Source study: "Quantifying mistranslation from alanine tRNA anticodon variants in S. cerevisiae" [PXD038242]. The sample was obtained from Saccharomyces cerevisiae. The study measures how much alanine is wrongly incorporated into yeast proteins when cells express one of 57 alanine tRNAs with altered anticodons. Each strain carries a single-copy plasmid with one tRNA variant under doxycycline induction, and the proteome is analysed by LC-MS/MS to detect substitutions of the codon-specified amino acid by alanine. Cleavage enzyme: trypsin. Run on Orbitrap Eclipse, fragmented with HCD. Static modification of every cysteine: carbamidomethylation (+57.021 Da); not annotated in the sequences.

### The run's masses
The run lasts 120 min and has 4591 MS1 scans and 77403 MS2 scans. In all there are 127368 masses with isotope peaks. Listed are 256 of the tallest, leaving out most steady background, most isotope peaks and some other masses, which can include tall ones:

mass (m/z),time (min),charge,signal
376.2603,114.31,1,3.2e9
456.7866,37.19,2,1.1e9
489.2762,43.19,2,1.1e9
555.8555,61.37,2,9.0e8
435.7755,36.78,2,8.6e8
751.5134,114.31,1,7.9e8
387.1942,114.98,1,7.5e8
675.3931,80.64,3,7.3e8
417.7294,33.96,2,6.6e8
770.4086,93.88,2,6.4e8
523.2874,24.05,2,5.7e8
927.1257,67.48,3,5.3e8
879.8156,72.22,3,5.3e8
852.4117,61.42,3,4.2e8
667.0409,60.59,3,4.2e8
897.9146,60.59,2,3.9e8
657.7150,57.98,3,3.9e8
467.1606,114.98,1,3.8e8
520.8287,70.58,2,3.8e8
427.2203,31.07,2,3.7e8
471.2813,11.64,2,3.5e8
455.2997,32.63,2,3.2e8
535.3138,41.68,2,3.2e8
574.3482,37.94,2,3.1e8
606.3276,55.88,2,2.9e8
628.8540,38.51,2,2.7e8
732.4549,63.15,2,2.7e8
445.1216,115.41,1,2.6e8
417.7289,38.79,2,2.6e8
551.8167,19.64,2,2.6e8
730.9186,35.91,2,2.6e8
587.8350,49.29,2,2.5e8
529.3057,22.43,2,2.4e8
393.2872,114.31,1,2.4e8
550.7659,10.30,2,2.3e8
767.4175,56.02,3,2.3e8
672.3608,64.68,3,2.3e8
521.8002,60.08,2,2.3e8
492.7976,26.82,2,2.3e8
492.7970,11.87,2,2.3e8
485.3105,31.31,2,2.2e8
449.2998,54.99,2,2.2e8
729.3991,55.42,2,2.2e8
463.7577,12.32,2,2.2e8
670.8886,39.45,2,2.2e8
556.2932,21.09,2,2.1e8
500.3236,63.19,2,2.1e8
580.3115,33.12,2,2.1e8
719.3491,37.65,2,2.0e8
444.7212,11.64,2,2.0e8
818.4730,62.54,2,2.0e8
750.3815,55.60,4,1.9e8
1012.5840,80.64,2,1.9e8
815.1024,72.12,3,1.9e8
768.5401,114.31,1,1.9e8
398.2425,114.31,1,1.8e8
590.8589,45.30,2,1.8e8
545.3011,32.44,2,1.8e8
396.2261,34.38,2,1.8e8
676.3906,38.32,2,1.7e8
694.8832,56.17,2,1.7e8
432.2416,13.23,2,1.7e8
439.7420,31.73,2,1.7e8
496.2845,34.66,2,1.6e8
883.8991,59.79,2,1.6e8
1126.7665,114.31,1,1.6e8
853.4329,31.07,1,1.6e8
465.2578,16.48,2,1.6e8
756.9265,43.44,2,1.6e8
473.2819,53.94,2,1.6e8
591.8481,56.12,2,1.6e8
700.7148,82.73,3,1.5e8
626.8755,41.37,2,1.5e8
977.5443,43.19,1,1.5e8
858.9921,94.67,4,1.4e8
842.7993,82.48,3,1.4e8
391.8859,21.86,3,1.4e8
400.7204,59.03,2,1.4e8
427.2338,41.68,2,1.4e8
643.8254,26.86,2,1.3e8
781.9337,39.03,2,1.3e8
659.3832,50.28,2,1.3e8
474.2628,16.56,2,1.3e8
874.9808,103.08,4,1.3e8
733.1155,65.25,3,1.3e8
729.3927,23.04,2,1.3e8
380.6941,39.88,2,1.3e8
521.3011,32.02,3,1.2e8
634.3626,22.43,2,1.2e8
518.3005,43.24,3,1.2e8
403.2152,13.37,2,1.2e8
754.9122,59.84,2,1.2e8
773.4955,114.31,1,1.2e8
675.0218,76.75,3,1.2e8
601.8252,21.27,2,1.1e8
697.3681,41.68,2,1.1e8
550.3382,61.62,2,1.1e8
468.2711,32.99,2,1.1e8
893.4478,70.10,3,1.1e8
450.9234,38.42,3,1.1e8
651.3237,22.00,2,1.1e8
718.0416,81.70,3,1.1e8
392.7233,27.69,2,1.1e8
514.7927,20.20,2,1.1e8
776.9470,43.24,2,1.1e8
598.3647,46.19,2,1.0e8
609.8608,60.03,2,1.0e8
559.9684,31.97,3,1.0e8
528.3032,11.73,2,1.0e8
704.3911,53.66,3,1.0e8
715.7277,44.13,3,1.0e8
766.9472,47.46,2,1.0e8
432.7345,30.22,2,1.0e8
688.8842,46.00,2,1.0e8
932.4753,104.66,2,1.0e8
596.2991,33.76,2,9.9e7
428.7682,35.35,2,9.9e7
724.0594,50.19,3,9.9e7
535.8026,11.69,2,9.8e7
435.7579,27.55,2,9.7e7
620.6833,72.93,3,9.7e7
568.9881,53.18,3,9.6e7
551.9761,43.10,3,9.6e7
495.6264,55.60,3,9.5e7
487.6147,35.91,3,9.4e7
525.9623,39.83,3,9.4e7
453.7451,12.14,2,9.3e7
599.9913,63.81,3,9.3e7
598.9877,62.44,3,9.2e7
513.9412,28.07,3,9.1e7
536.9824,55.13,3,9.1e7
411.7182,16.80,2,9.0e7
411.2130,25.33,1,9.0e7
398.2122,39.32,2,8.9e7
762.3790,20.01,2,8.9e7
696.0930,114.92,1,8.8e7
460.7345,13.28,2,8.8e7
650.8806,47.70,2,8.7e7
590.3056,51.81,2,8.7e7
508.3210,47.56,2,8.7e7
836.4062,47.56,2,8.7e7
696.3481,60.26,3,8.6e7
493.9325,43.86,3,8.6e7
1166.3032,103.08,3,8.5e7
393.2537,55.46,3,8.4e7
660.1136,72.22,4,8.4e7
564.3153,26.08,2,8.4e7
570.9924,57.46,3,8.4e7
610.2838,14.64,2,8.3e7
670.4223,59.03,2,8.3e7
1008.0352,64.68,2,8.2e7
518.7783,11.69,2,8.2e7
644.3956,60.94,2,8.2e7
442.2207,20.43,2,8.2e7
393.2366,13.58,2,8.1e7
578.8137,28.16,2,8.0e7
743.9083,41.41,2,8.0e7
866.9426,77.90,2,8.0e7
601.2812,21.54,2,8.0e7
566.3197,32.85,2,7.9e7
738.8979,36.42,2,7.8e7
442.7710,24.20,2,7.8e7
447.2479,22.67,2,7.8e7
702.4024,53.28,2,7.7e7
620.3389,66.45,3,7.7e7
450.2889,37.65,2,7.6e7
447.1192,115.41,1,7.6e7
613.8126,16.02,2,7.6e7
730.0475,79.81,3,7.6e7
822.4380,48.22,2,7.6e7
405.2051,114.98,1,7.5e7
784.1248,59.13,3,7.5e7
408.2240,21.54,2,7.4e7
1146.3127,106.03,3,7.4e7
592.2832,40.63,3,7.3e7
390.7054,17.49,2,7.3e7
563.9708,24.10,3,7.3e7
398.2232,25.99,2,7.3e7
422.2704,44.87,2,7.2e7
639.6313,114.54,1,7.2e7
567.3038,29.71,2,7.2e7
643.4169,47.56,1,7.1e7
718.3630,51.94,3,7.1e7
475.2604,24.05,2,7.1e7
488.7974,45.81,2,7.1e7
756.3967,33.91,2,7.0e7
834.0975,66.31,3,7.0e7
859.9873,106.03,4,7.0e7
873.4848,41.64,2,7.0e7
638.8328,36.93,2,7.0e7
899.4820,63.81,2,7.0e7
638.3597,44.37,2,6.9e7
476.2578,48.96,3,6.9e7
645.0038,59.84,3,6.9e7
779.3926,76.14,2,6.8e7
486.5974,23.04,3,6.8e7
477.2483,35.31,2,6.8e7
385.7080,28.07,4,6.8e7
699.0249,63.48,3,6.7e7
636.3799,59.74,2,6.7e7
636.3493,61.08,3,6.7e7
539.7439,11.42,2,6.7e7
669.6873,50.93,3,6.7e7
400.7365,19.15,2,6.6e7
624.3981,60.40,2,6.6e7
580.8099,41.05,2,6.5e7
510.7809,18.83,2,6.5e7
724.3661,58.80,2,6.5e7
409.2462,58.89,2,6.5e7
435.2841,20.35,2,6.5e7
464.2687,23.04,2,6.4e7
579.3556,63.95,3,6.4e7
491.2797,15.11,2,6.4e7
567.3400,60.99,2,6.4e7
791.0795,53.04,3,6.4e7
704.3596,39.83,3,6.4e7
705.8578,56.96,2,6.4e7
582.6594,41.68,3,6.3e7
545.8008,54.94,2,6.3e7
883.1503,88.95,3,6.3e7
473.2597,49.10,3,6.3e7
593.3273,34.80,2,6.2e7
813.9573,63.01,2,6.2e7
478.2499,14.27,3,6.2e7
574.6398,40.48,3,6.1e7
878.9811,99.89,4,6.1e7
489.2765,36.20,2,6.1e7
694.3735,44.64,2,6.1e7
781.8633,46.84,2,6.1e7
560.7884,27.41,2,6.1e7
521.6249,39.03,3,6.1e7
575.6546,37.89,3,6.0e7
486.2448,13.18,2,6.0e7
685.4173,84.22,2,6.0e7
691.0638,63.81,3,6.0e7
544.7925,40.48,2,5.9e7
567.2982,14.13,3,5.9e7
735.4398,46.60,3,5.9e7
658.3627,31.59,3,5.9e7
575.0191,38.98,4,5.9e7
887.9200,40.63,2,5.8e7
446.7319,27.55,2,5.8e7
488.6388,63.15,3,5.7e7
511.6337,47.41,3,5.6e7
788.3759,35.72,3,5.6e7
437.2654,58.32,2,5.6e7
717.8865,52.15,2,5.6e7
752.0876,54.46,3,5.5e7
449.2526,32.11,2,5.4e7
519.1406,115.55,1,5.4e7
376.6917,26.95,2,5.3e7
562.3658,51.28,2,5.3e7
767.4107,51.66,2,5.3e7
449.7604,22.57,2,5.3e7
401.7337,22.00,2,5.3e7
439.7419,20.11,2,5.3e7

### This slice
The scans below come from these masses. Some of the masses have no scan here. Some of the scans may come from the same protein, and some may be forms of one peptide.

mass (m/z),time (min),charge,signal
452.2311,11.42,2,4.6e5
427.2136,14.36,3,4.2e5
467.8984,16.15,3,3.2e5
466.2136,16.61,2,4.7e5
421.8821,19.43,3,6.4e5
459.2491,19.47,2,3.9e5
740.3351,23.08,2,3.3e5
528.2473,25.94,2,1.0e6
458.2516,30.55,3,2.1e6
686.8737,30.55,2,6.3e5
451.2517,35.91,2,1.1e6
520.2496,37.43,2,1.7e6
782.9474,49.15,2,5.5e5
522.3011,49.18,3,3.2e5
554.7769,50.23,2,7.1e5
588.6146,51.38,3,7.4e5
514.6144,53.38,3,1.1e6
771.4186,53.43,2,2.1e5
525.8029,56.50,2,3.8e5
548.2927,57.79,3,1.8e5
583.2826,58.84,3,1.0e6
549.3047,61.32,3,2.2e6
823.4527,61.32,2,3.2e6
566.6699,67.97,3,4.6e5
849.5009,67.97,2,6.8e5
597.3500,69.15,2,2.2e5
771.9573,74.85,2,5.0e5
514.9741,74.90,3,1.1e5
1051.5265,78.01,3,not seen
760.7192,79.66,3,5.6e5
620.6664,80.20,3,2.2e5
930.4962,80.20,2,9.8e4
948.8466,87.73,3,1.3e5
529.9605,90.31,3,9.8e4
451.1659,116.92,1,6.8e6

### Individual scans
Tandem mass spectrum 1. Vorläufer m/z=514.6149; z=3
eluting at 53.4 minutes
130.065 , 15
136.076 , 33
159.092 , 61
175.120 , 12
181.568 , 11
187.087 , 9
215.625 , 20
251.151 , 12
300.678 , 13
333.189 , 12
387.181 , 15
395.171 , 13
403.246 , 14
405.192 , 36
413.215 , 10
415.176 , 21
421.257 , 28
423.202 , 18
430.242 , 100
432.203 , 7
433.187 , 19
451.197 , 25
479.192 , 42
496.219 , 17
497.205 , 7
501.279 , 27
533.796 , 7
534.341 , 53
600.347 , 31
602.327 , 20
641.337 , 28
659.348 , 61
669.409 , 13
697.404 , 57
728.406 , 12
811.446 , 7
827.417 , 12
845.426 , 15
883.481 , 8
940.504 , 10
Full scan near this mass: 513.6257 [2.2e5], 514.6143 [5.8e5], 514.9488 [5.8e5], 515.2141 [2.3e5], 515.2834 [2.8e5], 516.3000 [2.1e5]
Ions assigned: 136.076 imm. Y | 159.092 imm. W | 175.120 y1 | 215.625 y4^2 | 251.151 b2 | 333.189 y3 | 403.246 b3-18 | 413.215 y4-17 | 421.257 b3 | 430.242 y4 | 501.279 y5 | 534.341 b4 | 602.327 y6 | 641.337 y7-18 | 659.348 y7 | 669.409 a5 | 697.404 b5 | 827.417 y8-18 | 845.426 y8 | 883.481 b6 | 940.504 b7
Proposed peptide: HLK(+42.01)LYWGTAPTGR (confident, 99%)

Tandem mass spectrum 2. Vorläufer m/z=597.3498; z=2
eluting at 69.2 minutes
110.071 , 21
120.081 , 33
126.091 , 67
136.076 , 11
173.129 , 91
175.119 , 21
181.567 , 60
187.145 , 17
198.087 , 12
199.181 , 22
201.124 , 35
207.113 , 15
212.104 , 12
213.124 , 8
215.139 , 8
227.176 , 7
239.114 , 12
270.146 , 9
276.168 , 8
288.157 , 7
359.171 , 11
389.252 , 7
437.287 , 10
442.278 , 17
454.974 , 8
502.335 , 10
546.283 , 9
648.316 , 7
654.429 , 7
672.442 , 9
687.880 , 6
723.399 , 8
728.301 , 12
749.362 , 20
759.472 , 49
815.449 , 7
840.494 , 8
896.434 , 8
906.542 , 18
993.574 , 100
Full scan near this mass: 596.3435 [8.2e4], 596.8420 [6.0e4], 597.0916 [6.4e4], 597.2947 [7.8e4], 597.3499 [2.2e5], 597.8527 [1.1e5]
Ions assigned: 120.081 imm. F | 126.091 imm. K(ac)-17 | 173.129 a2 | 175.119 y1 | 187.145 int(LT-28) | 199.181 int(LL-28) | 201.124 b2 | 215.139 int(LT) | 227.176 int(LL) | 270.146 b3-18 | 276.168 y2 | 288.157 b3 | 389.252 y3 | 502.335 y4 | 654.429 y5-18 | 672.442 y5 | 759.472 y6 | 906.542 y7 | 993.574 y8
Proposed peptide: SISFSK(+42.01)LLTR (confident, 99%)

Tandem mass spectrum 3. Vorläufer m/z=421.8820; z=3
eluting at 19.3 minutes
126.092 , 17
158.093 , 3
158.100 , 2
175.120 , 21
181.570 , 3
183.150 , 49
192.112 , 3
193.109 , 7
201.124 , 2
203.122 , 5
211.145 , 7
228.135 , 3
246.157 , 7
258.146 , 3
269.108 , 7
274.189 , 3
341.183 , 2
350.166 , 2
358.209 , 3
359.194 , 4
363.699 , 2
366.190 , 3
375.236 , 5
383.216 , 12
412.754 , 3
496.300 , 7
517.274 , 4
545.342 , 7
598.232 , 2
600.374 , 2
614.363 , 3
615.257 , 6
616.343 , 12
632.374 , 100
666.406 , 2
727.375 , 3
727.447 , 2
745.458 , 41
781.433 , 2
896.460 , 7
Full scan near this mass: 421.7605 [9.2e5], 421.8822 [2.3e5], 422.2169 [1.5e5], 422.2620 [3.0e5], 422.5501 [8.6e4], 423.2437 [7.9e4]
Ions assigned: 126.092 imm. K(ac)-17 | 158.093 y1-17 | 175.120 y1 | 192.112 y3^2 | 246.157 y2 | 269.108 b2 | 350.166 b3-18 | 366.190 y3-17 | 383.216 y3 | 496.300 y4 | 598.232 b5 | 666.406 y5 | 781.433 y6 | 896.460 y7
Proposed peptide: HMVDDK(+42.01)IHAR (confident, 99%)

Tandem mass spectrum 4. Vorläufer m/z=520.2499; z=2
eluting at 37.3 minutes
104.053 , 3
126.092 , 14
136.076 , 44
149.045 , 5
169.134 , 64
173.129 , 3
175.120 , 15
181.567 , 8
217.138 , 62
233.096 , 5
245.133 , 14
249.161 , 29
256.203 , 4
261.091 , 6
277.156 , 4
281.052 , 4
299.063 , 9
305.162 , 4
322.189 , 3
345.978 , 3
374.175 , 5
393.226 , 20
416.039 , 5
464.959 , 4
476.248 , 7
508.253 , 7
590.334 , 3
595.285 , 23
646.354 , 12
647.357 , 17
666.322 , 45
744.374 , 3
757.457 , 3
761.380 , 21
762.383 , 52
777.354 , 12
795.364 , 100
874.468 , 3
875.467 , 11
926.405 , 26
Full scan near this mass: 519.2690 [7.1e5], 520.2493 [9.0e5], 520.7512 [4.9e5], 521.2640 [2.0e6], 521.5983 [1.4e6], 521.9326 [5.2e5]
Ions assigned: 104.053 imm. M | 175.120 y1 | 217.138 a2 | 233.096 int(ME-28) | 245.133 b2 | 261.091 int(ME) | 305.162 y2-17 | 322.189 y2 | 374.175 b3 | 393.226 y3 | 508.253 y4 | 595.285 y5 | 666.322 y6 | 777.354 y7-18 | 795.364 y7 | 926.405 y8
Proposed peptide: LMEASDAFR (confident, 99%)
Probably co-isolated: YLDGLTAER (2+), giving 277.156 b2 | 476.248 y4 | 646.354 y6 | 761.380 y7 | 874.468 y8

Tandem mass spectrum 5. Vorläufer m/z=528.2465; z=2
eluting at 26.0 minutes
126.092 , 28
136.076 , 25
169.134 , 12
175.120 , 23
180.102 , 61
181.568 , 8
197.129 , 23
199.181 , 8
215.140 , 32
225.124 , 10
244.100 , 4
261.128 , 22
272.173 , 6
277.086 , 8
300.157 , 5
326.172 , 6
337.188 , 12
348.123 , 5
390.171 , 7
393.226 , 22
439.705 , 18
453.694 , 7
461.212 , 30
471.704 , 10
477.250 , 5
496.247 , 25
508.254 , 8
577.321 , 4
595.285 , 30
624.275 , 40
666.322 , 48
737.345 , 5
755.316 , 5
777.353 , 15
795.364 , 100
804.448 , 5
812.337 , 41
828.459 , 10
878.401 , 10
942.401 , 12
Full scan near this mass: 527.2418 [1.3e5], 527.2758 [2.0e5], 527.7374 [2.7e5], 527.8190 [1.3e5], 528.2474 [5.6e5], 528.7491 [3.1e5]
Compared with scan 4, the neutral mass is about 15.99 Da heavier. The peaks in common include that scan's y1, y3, y4, y5, y6 and y7. Shifted by that mass: that scan's b2 to 261.128, b3 to 390.171, y8 to 942.401.
Ions assigned: 175.120 y1 | 197.129 b2-64 | 261.128 b2 | 277.086 int(M(+15.99)E) | 326.172 b3-64 | 348.123 int(M(+15.99)EA) | 390.171 b3 | 393.226 y3 | 439.705 y8-64^2 | 461.212 b4 | 471.704 y8^2 | 496.247 prec-64^2 | 508.254 y4 | 595.285 y5 | 666.322 y6 | 777.353 y7-18 | 795.364 y7 | 878.401 y8-64 | 942.401 y8
Proposed peptide: LM(+15.99)EASDAFR (confident, 99%)

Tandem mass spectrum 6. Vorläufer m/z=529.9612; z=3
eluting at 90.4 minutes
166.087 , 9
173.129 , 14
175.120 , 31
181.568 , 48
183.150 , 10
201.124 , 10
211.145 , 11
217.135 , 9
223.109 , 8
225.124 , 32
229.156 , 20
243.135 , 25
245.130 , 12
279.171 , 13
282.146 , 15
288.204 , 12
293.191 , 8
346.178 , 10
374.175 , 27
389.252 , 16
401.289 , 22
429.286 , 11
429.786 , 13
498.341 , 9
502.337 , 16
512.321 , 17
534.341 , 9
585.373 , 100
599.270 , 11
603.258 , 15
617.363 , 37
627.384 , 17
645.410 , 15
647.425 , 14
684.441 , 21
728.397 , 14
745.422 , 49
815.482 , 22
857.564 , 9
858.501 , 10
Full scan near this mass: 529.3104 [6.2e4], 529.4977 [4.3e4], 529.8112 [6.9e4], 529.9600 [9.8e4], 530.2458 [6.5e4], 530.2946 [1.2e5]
Ions assigned: 175.120 y1 | 201.124 a2 | 288.204 y2 | 389.252 y3 | 502.337 y4 | 599.270 b6-18 | 617.363 y5 | 728.397 y6-17 | 745.422 y6 | 858.501 y7
Proposed peptide: LDSVDSLLQDITLR (confident, 99%)

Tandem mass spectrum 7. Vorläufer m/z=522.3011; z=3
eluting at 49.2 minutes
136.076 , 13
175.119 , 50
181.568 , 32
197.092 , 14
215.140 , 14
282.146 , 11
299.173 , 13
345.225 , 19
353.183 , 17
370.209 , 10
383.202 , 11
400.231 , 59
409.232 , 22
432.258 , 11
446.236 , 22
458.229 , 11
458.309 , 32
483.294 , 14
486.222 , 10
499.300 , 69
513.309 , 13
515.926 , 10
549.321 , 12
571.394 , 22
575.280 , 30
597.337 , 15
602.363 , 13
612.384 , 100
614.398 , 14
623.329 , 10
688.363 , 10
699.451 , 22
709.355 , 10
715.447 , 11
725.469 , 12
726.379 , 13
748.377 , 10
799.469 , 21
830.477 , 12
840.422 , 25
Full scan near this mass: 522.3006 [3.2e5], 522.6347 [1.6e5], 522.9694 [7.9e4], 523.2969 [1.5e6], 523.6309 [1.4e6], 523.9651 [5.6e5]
Ions assigned: 175.119 y1 | 282.146 b2-17 | 299.173 b2 | 353.183 b3-17 | 370.209 b3 | 383.202 y3-17 | 400.231 y3 | 483.294 b4 | 499.300 y4 | 597.337 b5 | 612.384 y5 | 709.355 b6-17 | 725.469 y6 | 726.379 b6 | 840.422 b7
Proposed peptide: (+42.01)-QKAINENIIVPQR (tentative, 60%); QK(+42.01)AINENIIVPQR (doubtful, 35%)
Localization is not certain.

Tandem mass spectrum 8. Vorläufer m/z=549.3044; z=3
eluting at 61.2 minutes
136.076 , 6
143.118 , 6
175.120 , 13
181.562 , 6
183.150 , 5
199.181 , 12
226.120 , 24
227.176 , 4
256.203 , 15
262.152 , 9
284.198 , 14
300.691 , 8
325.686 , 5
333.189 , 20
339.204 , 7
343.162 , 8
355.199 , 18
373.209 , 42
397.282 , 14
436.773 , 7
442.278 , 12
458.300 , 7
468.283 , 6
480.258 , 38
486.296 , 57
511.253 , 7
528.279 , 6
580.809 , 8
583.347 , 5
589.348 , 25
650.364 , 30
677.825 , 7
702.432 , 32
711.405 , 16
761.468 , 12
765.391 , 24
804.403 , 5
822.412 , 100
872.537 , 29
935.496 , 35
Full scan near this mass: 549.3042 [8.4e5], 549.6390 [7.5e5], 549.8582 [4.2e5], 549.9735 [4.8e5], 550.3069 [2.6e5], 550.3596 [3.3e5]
Ions assigned: 143.118 imm. K(ac) | 175.120 y1 | 226.120 int(PQ) | 256.203 int(K(+42.01)I-28) | 262.152 y2 | 284.198 int(K(+42.01)I) | 325.686 y5^2 | 333.189 y3 | 339.204 int(IPQ) | 343.162 int(GDK(+42.01)) | 355.199 b3-18 | 373.209 b3 | 458.300 a4 | 468.283 b4-18 | 480.258 y4 | 486.296 b4 | 511.253 int(PQIGD) | 580.809 y10^2 | 583.347 b5 | 650.364 y5 | 711.405 b6 | 765.391 y6 | 804.403 y7-18 | 822.412 y7 | 935.496 y8
Proposed peptide: TTK(+42.01)IPQIGDK(+42.01)FASR (fairly confident, 85%)

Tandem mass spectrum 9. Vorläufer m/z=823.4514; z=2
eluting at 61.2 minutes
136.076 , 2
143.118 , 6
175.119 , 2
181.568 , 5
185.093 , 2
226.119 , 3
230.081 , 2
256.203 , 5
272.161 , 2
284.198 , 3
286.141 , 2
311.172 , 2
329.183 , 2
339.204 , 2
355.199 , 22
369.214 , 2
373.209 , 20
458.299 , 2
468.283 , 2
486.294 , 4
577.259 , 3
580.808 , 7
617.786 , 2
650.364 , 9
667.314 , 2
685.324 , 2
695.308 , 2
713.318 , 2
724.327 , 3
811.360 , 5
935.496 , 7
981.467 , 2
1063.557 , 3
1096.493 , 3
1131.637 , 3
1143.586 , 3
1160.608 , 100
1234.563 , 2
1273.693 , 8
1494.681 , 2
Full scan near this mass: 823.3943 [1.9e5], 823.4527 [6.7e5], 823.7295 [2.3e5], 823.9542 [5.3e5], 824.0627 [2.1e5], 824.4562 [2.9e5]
Ions assigned: 143.118 imm. K(ac) | 175.119 y1 | 185.093 b2-18 | 226.119 int(PQ) | 256.203 int(K(+42.01)I-28) | 272.161 int(TK(+42.01)) | 284.198 int(K(+42.01)I) | 286.141 int(DK(+42.01)) | 339.204 int(IPQ) | 355.199 b3-18 | 373.209 b3 | 458.299 a4 | 468.283 b4-18 | 486.294 b4 | 580.808 y10^2 | 650.364 y5 | 935.496 y8 | 1063.557 y9 | 1143.586 y10-17 | 1160.608 y10 | 1273.693 y11
Proposed peptide: TTK(+42.01)IPQIGDK(+42.01)FASR (tentative, 40%)

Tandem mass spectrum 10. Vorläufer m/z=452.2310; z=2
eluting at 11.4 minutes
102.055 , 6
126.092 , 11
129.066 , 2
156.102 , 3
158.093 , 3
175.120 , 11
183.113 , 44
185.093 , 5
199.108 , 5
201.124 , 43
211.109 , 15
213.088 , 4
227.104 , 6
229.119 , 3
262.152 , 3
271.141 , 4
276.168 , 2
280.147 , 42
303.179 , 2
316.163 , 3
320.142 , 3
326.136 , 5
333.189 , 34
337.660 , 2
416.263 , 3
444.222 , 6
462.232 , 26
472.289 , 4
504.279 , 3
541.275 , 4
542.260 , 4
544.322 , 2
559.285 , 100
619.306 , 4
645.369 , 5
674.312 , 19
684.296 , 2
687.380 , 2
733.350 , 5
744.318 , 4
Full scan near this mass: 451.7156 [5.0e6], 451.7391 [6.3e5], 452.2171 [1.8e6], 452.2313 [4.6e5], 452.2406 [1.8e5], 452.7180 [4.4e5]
Ions assigned: 102.055 imm. E | 126.092 imm. K(ac)-17 | 158.093 y1-17 | 175.120 y1 | 262.152 y2 | 504.279 y4 | 619.306 y5 | 733.350 y6
Proposed peptide: K(+42.01)NDIESR (fairly confident, 90%)
Probably co-isolated: EVDPEGTR (2+), giving 229.119 b2 | 276.168 y2 | 333.189 y3 | 462.232 y4 | 559.285 y5 | 674.312 y6

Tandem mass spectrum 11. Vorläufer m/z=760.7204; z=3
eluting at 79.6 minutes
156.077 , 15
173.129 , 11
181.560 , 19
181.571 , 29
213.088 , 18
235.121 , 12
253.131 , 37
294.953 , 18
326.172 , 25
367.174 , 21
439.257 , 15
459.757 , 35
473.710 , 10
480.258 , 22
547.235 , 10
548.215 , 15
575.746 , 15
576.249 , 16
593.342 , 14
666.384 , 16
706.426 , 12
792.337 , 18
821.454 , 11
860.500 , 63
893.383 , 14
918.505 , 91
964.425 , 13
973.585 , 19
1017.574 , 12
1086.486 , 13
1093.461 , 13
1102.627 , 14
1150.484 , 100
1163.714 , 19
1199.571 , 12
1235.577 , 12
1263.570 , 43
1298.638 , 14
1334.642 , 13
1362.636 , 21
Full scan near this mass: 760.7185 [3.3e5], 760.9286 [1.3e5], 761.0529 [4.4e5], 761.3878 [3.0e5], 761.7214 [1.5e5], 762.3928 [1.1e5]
Ions assigned: 156.077 y1 | 213.088 int(PD) | 235.121 y2-18 | 253.131 y2 | 326.172 int(PDL) | 367.174 y3 | 439.257 int(PDLI) | 459.757 y8^2 | 473.710 b8-18^2 | 480.258 y4 | 547.235 b9^2 | 548.215 b4 | 575.746 b10^2 | 576.249 b10^2 iso1 | 593.342 y5 | 666.384 int(PDLIIN) | 706.426 y6 | 792.337 b6 | 821.454 y7 | 893.383 b7 | 918.505 y8 | 964.425 b8 | 1017.574 y9 | 1086.486 b10-64 | 1093.461 b9 | 1150.484 b10 | 1199.571 b11-64 | 1235.577 a11 | 1263.570 b11 | 1298.638 b12-64 | 1334.642 a12 | 1362.636 b12
Proposed peptide: REDM(+15.99)PFTAEGIVPDLIINPH (confident, 99%)

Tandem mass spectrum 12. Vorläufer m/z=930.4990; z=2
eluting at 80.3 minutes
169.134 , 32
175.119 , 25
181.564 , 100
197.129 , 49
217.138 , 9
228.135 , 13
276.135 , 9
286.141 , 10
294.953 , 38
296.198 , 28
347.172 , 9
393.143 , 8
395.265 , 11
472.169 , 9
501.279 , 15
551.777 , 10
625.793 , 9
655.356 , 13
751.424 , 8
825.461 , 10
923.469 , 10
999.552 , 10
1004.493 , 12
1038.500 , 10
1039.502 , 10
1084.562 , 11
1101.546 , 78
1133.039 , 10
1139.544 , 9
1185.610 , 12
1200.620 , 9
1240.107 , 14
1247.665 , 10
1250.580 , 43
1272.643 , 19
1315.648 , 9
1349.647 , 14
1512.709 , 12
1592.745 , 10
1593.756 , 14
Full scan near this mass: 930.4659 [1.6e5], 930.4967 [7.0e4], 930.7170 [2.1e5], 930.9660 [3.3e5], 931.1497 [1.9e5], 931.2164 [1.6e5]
Ions assigned: 175.119 y1 | 999.552 y8 | 1101.546 b9-17 | 1247.665 y10
Proposed peptide: EQLEITFSK(+42.01)LPDLER (tentative, 60%)

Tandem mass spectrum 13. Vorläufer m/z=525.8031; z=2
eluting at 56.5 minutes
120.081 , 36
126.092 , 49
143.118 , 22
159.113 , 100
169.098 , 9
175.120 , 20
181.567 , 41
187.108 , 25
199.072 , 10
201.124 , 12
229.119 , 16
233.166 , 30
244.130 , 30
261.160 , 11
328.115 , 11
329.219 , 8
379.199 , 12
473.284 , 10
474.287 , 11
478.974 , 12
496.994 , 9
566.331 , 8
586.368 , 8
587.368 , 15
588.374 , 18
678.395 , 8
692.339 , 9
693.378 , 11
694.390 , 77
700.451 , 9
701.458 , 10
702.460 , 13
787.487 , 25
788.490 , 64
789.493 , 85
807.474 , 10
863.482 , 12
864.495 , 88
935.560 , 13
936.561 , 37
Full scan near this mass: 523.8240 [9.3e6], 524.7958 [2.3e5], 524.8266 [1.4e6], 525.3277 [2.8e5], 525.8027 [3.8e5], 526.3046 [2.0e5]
Ions assigned: 159.113 a2 | 169.098 b2-18 | 175.120 y1 | 187.108 b2 | 244.130 b3 | 473.284 y9-18^2 | 694.390 y6 | 807.474 y7 | 864.495 y8
Proposed peptide: SVGIGSYLVR (fairly confident, 90%)

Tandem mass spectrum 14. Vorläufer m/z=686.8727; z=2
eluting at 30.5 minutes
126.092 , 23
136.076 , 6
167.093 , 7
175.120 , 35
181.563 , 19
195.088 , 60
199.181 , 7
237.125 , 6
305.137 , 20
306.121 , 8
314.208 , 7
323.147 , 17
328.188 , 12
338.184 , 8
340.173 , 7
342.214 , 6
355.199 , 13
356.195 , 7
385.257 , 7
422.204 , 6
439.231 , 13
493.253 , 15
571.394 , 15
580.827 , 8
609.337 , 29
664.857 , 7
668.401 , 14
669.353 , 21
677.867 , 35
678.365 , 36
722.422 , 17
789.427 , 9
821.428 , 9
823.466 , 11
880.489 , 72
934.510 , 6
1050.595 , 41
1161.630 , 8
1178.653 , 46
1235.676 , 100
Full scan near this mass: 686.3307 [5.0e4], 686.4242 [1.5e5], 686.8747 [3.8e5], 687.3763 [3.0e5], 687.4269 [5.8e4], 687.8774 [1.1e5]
Ions assigned: 126.092 imm. K(ac)-17 | 136.076 imm. Y | 167.093 a2 | 175.120 y1 | 195.088 b2 | 305.137 b3-18 | 306.121 b3-17 | 323.147 b3 | 338.184 y2 | 356.195 int(GQK(+42.01)) | 422.204 y3-17 | 439.231 y3 | 493.253 b4 | 580.827 y10-18^2 | 609.337 y5 | 677.867 prec-18^2 | 678.365 prec-17^2 | 722.422 y6 | 821.428 b8 | 823.466 y7 | 880.489 y8 | 934.510 b9 | 1050.595 y9 | 1161.630 y10-17 | 1178.653 y10 | 1235.676 y11
Proposed peptide: HGQK(+42.01)GTIGITYR (confident, 99%)

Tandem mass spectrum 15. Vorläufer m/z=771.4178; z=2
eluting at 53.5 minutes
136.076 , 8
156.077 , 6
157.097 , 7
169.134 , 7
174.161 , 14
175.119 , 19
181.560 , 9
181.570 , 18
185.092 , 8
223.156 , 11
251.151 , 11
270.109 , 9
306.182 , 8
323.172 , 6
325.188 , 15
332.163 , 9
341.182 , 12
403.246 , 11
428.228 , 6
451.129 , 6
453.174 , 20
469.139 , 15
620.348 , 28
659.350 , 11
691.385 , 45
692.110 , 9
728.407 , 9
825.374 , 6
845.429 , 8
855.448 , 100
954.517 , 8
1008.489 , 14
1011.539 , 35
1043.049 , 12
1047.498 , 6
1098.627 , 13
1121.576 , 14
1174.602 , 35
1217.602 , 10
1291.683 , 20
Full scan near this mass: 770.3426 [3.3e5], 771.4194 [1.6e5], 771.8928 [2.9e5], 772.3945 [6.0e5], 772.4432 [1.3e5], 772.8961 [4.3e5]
Same neutral mass as scan 1, at another charge and at about the same time. Shared peaks include scan 1's b2, y1, y7 and y8.
Ions assigned: 136.076 imm. Y | 175.119 y1 | 223.156 a2 | 251.151 b2 | 403.246 b3-18 | 659.350 y7 | 845.429 y8 | 1008.489 y9 | 1121.576 y10 | 1291.683 y11
Proposed peptide: HLK(+42.01)LYWGTAPTGR (confident, 99%)

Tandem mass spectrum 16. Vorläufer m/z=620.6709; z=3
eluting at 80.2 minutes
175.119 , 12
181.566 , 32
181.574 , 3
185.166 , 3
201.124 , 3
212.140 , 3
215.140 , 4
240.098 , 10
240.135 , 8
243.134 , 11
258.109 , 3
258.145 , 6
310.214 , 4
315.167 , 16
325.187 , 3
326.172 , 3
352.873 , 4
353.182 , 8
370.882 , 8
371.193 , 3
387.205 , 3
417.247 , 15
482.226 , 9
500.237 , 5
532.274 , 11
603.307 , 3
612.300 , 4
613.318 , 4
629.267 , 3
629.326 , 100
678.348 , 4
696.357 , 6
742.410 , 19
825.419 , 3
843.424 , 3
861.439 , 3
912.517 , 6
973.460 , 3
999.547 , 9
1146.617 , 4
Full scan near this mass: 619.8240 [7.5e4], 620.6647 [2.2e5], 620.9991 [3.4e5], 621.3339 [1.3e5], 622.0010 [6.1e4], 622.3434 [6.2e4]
Ions assigned: 175.119 y1 | 215.140 int(IT) | 240.098 b2-18 | 240.135 int(SK(+42.01)-18) | 243.134 int(LE) | 258.109 b2 | 258.145 int(SK(+42.01)) | 315.167 y5^2 | 326.172 int(LPD) | 353.182 b3-18 | 371.193 b3 | 417.247 y3 | 482.226 b4-18 | 500.237 b4 | 532.274 y4 | 612.300 y5-17 | 613.318 b5 | 629.326 y5 | 696.357 b6-18 | 742.410 y6 | 861.439 b7 | 912.517 y7 | 999.547 y8 | 1146.617 y9
Proposed peptide: EQLEITFSK(+42.01)LPDLER (fairly confident, 90%)

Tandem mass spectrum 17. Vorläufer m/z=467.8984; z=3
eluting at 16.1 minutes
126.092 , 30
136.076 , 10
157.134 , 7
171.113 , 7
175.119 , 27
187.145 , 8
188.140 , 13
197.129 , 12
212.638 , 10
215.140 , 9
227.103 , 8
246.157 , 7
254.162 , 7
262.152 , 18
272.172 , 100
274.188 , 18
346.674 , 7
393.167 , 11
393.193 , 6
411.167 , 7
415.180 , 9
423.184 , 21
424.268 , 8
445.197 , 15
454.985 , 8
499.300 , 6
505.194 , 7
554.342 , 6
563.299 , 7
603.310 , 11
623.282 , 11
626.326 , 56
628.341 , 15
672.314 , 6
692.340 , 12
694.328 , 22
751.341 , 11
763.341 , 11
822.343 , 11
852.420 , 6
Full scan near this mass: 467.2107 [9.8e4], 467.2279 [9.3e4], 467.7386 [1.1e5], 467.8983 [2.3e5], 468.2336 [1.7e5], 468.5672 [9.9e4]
Ions assigned: 126.092 imm. K(ac)-17 | 136.076 imm. Y | 175.119 y1 | 212.638 b3^2 | 227.103 int(PE) | 254.162 b2 | 272.172 y2 | 424.268 b3 | 505.194 int(DPEY) | 626.326 b5 | 852.420 b7
Proposed peptide: RPK(+42.01)SDPEYDPR (fairly confident, 95%)

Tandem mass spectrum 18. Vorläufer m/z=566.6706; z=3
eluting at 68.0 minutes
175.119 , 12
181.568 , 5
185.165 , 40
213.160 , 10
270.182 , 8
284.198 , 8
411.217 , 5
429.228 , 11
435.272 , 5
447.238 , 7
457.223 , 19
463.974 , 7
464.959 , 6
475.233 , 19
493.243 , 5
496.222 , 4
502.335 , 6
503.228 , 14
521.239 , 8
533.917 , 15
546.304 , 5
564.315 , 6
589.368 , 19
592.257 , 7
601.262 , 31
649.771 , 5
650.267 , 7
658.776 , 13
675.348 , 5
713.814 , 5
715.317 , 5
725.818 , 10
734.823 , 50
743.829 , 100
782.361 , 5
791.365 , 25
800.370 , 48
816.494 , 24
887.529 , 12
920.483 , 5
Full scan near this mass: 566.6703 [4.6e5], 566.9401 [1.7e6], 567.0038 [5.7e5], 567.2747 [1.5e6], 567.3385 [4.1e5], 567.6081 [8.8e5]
Ions assigned: 175.119 y1 | 284.198 b3 | 502.335 y4 | 589.368 y5 | 816.494 y7 | 887.529 y8
Proposed peptide: LGLLTGANAAGK(+42.01)STILR (fairly confident, 90%)

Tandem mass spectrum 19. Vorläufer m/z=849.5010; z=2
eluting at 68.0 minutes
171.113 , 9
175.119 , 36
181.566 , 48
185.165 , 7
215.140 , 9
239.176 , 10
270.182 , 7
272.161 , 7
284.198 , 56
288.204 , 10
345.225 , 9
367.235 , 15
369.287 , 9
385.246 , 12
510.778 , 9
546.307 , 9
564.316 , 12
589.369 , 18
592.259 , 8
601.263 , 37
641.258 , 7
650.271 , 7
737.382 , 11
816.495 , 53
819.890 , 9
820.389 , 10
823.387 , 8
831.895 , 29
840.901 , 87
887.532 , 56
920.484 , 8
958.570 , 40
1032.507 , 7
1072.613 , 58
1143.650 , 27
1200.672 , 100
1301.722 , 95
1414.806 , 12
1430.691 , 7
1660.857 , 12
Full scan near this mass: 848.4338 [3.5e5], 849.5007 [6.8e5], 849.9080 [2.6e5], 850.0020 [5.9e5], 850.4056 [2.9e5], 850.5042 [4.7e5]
The same neutral mass as scan 18, at another charge and at about the same time. Recurring here: that scan's b3, y1, y5, y7 and y8.
Ions assigned: 171.113 b2 | 175.119 y1 | 215.140 int(LT) | 272.161 int(LTG) | 284.198 b3 | 288.204 y2 | 385.246 int(GLLT) | 589.369 y5 | 816.495 y7 | 887.532 y8 | 958.570 y9 | 1072.613 y10 | 1143.650 y11 | 1200.672 y12 | 1301.722 y13 | 1414.806 y14
Proposed peptide: LGLLTGANAAGK(+42.01)STILR (confident, 99%)

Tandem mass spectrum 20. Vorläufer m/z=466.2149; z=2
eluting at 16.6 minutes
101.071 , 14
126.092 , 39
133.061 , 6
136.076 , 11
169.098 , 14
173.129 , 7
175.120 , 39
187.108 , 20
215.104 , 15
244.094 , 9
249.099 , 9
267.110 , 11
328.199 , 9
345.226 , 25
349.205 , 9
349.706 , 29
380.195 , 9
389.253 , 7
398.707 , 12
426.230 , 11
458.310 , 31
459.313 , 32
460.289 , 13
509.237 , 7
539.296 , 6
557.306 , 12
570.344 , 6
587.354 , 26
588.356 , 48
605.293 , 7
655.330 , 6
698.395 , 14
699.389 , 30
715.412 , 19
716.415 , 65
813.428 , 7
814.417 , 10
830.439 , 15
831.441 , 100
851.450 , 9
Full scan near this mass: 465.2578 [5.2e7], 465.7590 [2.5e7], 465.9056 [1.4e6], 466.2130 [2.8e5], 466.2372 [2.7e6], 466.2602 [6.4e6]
Ions assigned: 136.076 imm. Y | 175.120 y1 | 605.293 y5
Proposed peptide: YYSDEVR (doubtful, 35%)

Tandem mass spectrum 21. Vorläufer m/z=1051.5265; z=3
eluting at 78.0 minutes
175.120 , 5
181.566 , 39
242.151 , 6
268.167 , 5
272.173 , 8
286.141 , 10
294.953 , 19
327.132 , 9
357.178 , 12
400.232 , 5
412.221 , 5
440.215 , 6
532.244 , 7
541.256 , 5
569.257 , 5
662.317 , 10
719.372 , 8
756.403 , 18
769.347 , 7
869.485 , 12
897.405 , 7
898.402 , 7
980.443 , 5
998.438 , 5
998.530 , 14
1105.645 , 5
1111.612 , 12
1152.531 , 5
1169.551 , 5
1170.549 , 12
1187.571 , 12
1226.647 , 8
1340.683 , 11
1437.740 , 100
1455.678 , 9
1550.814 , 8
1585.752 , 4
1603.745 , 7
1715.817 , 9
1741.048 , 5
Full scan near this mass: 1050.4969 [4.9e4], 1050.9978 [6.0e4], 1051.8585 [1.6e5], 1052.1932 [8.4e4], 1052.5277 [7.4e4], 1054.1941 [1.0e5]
Ions assigned: 175.120 y1 | 242.151 int(AK(+42.01)) | 272.173 y2 | 286.141 int(K(+42.01)D) | 327.132 int(PND) | 357.178 int(AK(+42.01)D) | 400.232 y3 | 440.215 int(IPND) | 541.256 b10-18^2 | 569.257 int(PNDIE) | 662.317 b12-17^2 | 719.372 y12^2 | 756.403 y6 | 769.347 b6 | 869.485 y7 | 897.405 b8 | 898.402 b8 iso1 | 980.443 b9-18 | 998.530 y8 | 1111.612 y9 | 1152.531 b11-18 | 1170.549 b11 | 1226.647 y10 | 1340.683 y11 | 1437.740 y12 | 1455.678 b13 | 1550.814 y13 | 1715.817 b15
Proposed peptide: HPCFNLGATTAK(+42.01)DFIPNDIELGK(+42.01)EQPR (fairly confident, 90%)

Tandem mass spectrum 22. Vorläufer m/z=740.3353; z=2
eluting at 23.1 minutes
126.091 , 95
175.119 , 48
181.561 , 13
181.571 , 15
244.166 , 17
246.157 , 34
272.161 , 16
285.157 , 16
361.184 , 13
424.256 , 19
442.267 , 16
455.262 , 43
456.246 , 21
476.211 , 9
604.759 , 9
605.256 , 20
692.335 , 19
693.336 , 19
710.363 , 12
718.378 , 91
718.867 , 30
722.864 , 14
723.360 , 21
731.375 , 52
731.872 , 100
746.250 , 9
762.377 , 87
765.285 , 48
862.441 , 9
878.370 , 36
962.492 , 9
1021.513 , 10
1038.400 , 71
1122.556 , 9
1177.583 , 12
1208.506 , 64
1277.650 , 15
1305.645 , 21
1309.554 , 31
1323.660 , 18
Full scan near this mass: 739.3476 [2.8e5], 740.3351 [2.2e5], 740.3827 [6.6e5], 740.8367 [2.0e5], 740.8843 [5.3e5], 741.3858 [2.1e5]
Ions assigned: 126.091 imm. K(ac)-17 | 175.119 y1 | 244.166 a2 | 246.157 y2 | 272.161 b2 | 361.184 y3 | 424.256 b3-18 | 442.267 b3 | 476.211 y4 | 604.759 y9^2 | 605.256 y5 | 765.285 y6 | 878.370 y7 | 1038.400 y8 | 1208.506 y9 | 1309.554 y10
Proposed peptide: K(+42.01)TK(+42.01)CICEDDAR (fairly confident, 90%)

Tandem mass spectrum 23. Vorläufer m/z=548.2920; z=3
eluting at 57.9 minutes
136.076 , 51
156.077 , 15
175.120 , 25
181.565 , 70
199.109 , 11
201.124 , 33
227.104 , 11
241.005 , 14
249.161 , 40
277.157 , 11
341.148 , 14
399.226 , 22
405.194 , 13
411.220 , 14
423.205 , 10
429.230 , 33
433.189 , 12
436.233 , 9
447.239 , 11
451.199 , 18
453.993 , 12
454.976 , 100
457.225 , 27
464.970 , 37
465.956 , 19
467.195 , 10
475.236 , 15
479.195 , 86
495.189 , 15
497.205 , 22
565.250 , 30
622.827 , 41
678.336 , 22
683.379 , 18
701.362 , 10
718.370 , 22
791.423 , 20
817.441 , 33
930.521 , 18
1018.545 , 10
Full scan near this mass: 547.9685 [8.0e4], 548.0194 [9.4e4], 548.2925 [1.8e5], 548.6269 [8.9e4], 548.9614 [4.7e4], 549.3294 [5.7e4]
Ions assigned: 156.077 y1 | 201.124 a2 | 399.226 b3 | 565.250 y5 | 622.827 y11^2 | 678.336 y6 | 791.423 y7 | 1018.545 y9
Proposed peptide: DLK(+42.01)PENILLHQSGH (fairly confident, 90%)

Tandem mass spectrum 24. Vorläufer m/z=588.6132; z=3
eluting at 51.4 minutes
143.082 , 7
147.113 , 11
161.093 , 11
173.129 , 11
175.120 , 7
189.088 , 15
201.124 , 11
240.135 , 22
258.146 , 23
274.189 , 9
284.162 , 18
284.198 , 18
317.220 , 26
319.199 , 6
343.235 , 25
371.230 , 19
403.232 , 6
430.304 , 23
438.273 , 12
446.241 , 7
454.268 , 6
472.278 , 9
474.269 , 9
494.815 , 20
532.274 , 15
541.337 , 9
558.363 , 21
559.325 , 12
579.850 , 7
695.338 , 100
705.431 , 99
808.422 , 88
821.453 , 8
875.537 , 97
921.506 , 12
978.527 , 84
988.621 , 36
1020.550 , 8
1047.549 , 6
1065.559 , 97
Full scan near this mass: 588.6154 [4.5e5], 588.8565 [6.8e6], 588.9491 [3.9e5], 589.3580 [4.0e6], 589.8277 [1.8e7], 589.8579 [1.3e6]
Ions assigned: 175.120 y1 | 474.269 y3 | 821.453 y6 | 1020.550 y9
Proposed peptide: DCM(+15.99)IAHGAASFLK(+42.01)ER (fairly confident, 90%)

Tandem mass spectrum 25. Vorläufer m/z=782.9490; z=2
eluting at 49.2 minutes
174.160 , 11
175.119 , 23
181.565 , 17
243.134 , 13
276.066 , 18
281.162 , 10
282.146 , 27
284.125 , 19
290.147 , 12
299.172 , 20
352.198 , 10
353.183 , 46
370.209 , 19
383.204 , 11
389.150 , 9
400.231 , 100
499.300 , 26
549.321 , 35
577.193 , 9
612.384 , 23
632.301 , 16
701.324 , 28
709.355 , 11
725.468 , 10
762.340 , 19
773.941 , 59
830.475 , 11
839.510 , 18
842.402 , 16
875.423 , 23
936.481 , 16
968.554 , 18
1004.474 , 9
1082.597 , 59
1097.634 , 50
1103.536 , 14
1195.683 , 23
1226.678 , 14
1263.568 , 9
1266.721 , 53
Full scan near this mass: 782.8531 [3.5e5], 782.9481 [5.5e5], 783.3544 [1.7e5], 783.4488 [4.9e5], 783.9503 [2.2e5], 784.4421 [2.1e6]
Ions assigned: 175.119 y1 | 281.162 b2-18 | 282.146 b2-17 | 299.172 b2 | 352.198 b3-18 | 353.183 b3-17 | 370.209 b3 | 383.204 y3-17 | 400.231 y3 | 499.300 y4 | 612.384 y5 | 709.355 b6-17 | 725.468 y6 | 773.941 prec-18^2 | 839.510 y7 | 936.481 b8-17 | 968.554 y8 | 1082.597 y9 | 1195.683 y10 | 1266.721 y11
Proposed peptide: QK(+42.01)AINENIIVPQR (confident, 99%)

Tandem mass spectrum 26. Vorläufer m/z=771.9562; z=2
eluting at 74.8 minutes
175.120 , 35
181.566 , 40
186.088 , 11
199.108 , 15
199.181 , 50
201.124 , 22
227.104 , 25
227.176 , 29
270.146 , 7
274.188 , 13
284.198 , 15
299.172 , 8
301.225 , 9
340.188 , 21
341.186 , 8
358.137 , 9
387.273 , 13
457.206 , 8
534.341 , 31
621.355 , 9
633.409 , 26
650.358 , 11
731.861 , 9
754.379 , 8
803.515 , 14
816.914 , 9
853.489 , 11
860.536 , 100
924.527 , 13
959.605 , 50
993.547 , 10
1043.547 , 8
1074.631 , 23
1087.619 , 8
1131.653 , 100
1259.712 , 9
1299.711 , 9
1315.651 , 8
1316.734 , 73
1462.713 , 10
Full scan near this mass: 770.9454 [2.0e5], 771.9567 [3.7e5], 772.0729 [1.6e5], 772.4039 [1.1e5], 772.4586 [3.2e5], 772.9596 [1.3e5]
Ions assigned: 175.120 y1 | 186.088 int(GQ) | 199.181 a2 | 227.176 b2 | 274.188 y2 | 284.198 b3 | 299.172 int(LGQ) | 358.137 int(GQGD) | 387.273 y3 | 534.341 y4 | 621.355 y11-18^2 | 633.409 y5 | 650.358 y12-17^2 | 803.515 y6 | 860.536 y7 | 959.605 y8 | 1074.631 y9 | 1131.653 y10 | 1259.712 y11 | 1299.711 y12-17 | 1316.734 y12
Proposed peptide: LLGQGDVGK(+42.01)VFLVR (confident, 99%)

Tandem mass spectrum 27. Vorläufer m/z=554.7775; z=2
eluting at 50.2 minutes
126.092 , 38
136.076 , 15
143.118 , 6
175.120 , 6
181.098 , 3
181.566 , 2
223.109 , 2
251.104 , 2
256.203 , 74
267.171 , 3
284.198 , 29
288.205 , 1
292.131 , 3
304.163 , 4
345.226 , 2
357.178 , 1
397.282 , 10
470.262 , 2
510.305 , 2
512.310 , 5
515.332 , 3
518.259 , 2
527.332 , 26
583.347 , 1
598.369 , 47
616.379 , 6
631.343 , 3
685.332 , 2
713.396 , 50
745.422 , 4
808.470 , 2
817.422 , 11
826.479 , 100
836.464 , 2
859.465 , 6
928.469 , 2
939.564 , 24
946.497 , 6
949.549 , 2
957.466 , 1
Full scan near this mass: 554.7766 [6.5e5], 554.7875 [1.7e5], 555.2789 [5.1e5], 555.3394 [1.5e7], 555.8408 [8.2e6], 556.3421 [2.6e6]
Ions assigned: 136.076 imm. Y | 175.120 y1 | 292.131 b2 | 304.163 y2 | 518.259 y4 | 631.343 y5 | 817.422 y6
Proposed peptide: YQWLVDER (fairly confident, 90%)

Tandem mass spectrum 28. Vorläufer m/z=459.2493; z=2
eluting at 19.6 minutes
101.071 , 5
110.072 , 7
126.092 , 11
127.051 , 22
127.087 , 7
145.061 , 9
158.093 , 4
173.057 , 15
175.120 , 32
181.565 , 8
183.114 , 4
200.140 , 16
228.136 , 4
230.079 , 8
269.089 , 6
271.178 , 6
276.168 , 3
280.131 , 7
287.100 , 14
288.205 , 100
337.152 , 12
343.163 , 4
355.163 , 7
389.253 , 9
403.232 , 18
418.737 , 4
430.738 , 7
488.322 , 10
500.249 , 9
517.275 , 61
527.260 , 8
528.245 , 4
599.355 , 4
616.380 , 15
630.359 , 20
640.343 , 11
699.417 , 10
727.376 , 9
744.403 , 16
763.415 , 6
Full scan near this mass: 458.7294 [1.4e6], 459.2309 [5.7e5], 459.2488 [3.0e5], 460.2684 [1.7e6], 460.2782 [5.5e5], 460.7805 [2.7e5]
Ions assigned: 101.071 imm. Q | 127.087 a2 | 158.093 y1-17 | 175.120 y1 | 276.168 y2 | 389.253 y3 | 430.738 y7^2 | 488.322 y4 | 599.355 y5-17 | 616.380 y5 | 699.417 y6-64 | 763.415 y6
Proposed peptide: GPM(+15.99)QVLTR (confident, 99%)

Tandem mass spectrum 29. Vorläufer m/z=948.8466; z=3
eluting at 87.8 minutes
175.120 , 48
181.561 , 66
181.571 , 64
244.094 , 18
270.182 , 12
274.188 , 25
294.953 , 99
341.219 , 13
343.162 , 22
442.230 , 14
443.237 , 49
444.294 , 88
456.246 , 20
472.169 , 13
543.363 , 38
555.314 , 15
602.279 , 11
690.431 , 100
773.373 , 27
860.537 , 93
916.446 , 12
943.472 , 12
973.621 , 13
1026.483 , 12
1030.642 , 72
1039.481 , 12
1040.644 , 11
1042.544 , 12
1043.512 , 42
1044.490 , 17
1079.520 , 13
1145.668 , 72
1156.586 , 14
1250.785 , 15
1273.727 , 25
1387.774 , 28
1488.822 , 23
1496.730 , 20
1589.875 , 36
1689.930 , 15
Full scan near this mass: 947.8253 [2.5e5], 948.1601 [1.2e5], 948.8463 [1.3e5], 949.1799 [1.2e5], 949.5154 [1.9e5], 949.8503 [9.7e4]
Ions assigned: 175.120 y1 | 244.094 int(EN) | 270.182 int(VK(+42.01)) | 274.188 y2 | 341.219 int(QVL) | 343.162 int(VDQ) | 442.230 int(VDQV) | 444.294 y3 | 456.246 int(IVDQ) | 472.169 b5-17 | 543.363 y4 | 602.279 b6 | 690.431 y5 | 860.537 y6 | 973.621 y7 | 1026.483 b10-17 | 1030.642 y8 | 1043.512 b10 | 1145.668 y9 | 1156.586 b11 | 1273.727 y10 | 1387.774 y11 | 1488.822 y12 | 1589.875 y13
Proposed peptide: STENGIVDQVLVTTNQDGLK(+42.01)FVK(+42.01)VR (fairly confident, 90%)

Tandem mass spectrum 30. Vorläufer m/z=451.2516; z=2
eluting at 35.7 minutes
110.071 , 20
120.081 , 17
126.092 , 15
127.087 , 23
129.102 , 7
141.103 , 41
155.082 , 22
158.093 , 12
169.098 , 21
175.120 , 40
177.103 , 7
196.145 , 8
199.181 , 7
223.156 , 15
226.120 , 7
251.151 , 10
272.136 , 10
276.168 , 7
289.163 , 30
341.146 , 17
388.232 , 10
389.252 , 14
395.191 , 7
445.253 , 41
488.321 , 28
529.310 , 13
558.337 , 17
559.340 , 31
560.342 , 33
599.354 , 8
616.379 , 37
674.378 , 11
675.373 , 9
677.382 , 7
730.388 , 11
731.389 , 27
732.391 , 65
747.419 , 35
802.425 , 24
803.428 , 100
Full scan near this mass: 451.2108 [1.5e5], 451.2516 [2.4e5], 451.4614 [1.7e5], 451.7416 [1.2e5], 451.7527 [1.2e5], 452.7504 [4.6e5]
Compared with scan 28, this peptide measures about 16.00 Da lighter. Recurring here: that scan's y1, y2, y3, y4 and y5. Shifted by that mass: that scan's y6 to 747.419.
Ions assigned: 127.087 a2 | 155.082 b2 | 158.093 y1-17 | 175.120 y1 | 276.168 y2 | 389.252 y3 | 488.321 y4 | 599.354 y5-17 | 616.379 y5 | 730.388 y6-17 | 747.419 y6
Proposed peptide: GPMQVLTR (confident, 99%)

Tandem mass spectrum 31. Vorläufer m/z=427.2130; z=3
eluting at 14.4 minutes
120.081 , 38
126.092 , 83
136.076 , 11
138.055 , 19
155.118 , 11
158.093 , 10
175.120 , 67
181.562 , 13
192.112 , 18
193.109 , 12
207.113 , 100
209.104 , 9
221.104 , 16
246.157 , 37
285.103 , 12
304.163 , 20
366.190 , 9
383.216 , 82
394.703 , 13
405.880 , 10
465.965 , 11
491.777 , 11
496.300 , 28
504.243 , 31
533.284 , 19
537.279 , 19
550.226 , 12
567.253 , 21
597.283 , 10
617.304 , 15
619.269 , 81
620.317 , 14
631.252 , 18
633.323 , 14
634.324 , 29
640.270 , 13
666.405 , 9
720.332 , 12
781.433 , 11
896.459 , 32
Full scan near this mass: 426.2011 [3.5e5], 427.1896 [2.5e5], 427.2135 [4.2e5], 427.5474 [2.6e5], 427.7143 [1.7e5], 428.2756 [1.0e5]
Relative to scan 3, the neutral mass is about 15.99 Da heavier. The peaks in common include that scan's y1, y2, y3, y3^2, y4, y5, y6 and y7. Moved by the same mass: scan 3's b2 to 285.103.
Ions assigned: 126.092 imm. K(ac)-17 | 158.093 y1-17 | 175.120 y1 | 192.112 y3^2 | 221.104 b2-64 | 246.157 y2 | 285.103 b2 | 366.190 y3-17 | 383.216 y3 | 405.880 prec-64^3 | 496.300 y4 | 550.226 b5-64 | 666.405 y5 | 720.332 b6-64 | 781.433 y6 | 896.459 y7
Proposed peptide: HM(+15.99)VDDK(+42.01)IHAR (confident, 99%)

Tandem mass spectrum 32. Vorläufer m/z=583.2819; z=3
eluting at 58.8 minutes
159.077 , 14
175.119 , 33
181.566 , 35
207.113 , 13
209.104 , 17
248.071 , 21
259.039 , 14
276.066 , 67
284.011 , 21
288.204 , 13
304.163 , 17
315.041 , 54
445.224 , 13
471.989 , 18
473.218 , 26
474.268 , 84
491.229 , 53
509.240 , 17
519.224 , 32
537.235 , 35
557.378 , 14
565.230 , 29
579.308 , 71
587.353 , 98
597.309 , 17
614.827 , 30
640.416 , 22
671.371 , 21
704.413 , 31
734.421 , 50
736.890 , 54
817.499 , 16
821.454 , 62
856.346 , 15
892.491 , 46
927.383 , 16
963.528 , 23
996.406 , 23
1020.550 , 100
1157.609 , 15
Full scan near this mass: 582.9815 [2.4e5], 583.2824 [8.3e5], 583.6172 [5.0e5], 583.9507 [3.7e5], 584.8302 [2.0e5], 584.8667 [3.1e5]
Against scan 24, this peptide measures about 15.99 Da lighter. Recurring here: scan 24's y1, y3, y6 and y9.
Ions assigned: 159.077 int(AS) | 175.119 y1 | 209.104 int(AH) | 248.071 a2 | 276.066 b2 | 304.163 y2 | 474.268 y3 | 579.308 y10^2 | 587.353 y4 | 614.827 y11^2 | 671.371 y12^2 | 734.421 y5 | 736.890 y13^2 | 821.454 y6 | 856.346 b8 | 892.491 y7 | 927.383 b9 | 963.528 y8 | 996.406 b10-18 | 1020.550 y9 | 1157.609 y10
Proposed peptide: DCMIAHGAASFLK(+42.01)ER (confident, 99%)

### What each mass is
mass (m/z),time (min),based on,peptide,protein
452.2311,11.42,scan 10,K(+42.01)NDIESR,MSH6
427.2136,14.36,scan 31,HM(+15.99)VDDK(+42.01)IHAR,RPB2
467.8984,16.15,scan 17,RPK(+42.01)SDPEYDPR,MSH6
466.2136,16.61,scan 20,YYSDEVR (only a guess),"MSH6, if the peptide is right"
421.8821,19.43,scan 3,HMVDDK(+42.01)IHAR,RPB2
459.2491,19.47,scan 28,GPM(+15.99)QVLTR,RPB2
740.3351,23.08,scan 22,K(+42.01)TK(+42.01)CICEDDAR,FPK1
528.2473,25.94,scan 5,LM(+15.99)EASDAFR,RPB2
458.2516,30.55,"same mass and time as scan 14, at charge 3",HGQK(+42.01)GTIGITYR,RPB2
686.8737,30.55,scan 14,HGQK(+42.01)GTIGITYR,RPB2
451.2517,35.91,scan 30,GPMQVLTR,RPB2
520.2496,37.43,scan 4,LMEASDAFR,RPB2
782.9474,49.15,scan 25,QK(+42.01)AINENIIVPQR,MSH6
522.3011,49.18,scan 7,(+42.01)-QKAINENIIVPQR (site uncertain),MSH6
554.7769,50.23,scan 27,YQWLVDER,MSH6
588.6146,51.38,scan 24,DCM(+15.99)IAHGAASFLK(+42.01)ER,RPB2
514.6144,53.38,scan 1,HLK(+42.01)LYWGTAPTGR,TYS1
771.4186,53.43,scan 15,HLK(+42.01)LYWGTAPTGR,TYS1
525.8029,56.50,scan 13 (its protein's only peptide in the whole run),SVGIGSYLVR,HFA1 (rests on one peptide)
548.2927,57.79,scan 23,DLK(+42.01)PENILLHQSGH,FPK1 (or a close relative)
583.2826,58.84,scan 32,DCMIAHGAASFLK(+42.01)ER,RPB2
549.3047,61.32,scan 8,TTK(+42.01)IPQIGDK(+42.01)FASR,RPB2
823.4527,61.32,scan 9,TTK(+42.01)IPQIGDK(+42.01)FASR (only a guess),"RPB2, if the peptide is right"
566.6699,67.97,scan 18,LGLLTGANAAGK(+42.01)STILR,MSH6
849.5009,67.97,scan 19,LGLLTGANAAGK(+42.01)STILR,MSH6
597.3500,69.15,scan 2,SISFSK(+42.01)LLTR,FPK1
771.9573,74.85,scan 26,LLGQGDVGK(+42.01)VFLVR,FPK1
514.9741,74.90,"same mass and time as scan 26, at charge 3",LLGQGDVGK(+42.01)VFLVR,FPK1
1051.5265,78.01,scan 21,HPCFNLGATTAK(+42.01)DFIPNDIELGK(+42.01)EQPR,MSH6
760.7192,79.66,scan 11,REDM(+15.99)PFTAEGIVPDLIINPH,RPB2
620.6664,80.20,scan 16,EQLEITFSK(+42.01)LPDLER,MSH6
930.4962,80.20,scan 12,EQLEITFSK(+42.01)LPDLER (uncertain),"MSH6, if the peptide is right"
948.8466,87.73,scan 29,STENGIVDQVLVTTNQDGLK(+42.01)FVK(+42.01)VR,RPB2
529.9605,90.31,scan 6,LDSVDSLLQDITLR,MSH6
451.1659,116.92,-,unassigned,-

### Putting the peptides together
- Scans 2, 22, 23 and 26: 4 peptides of Flippase kinase 1 (FPK1, P53739). These scans cover residues 35-44, 501-514, 589-599 and 621-634 of its 893 residues. 1 of the peptides could also come from a close relative.
- Scans 3, 4, 5, 8, 11, 14, 24, 28, 29, 30, 31 and 32: 8 peptides of DNA-directed RNA polymerase II subunit RPB2 (RPB2, P08518). These scans cover residues 943-967, 970-1015, 1097-1106, 1109-1116 and 1136-1159 of its 1224 residues. Scan 9 may belong here too.
- Scans 6, 7, 10, 16, 17, 18, 19, 21, 25 and 27: 8 peptides of DNA mismatch repair protein MSH6 (MSH6, Q03834). These scans cover residues 277-284, 289-299, 666-701, 767-779 and 950-993 of its 1242 residues. Scans 12 and 20 may belong here too.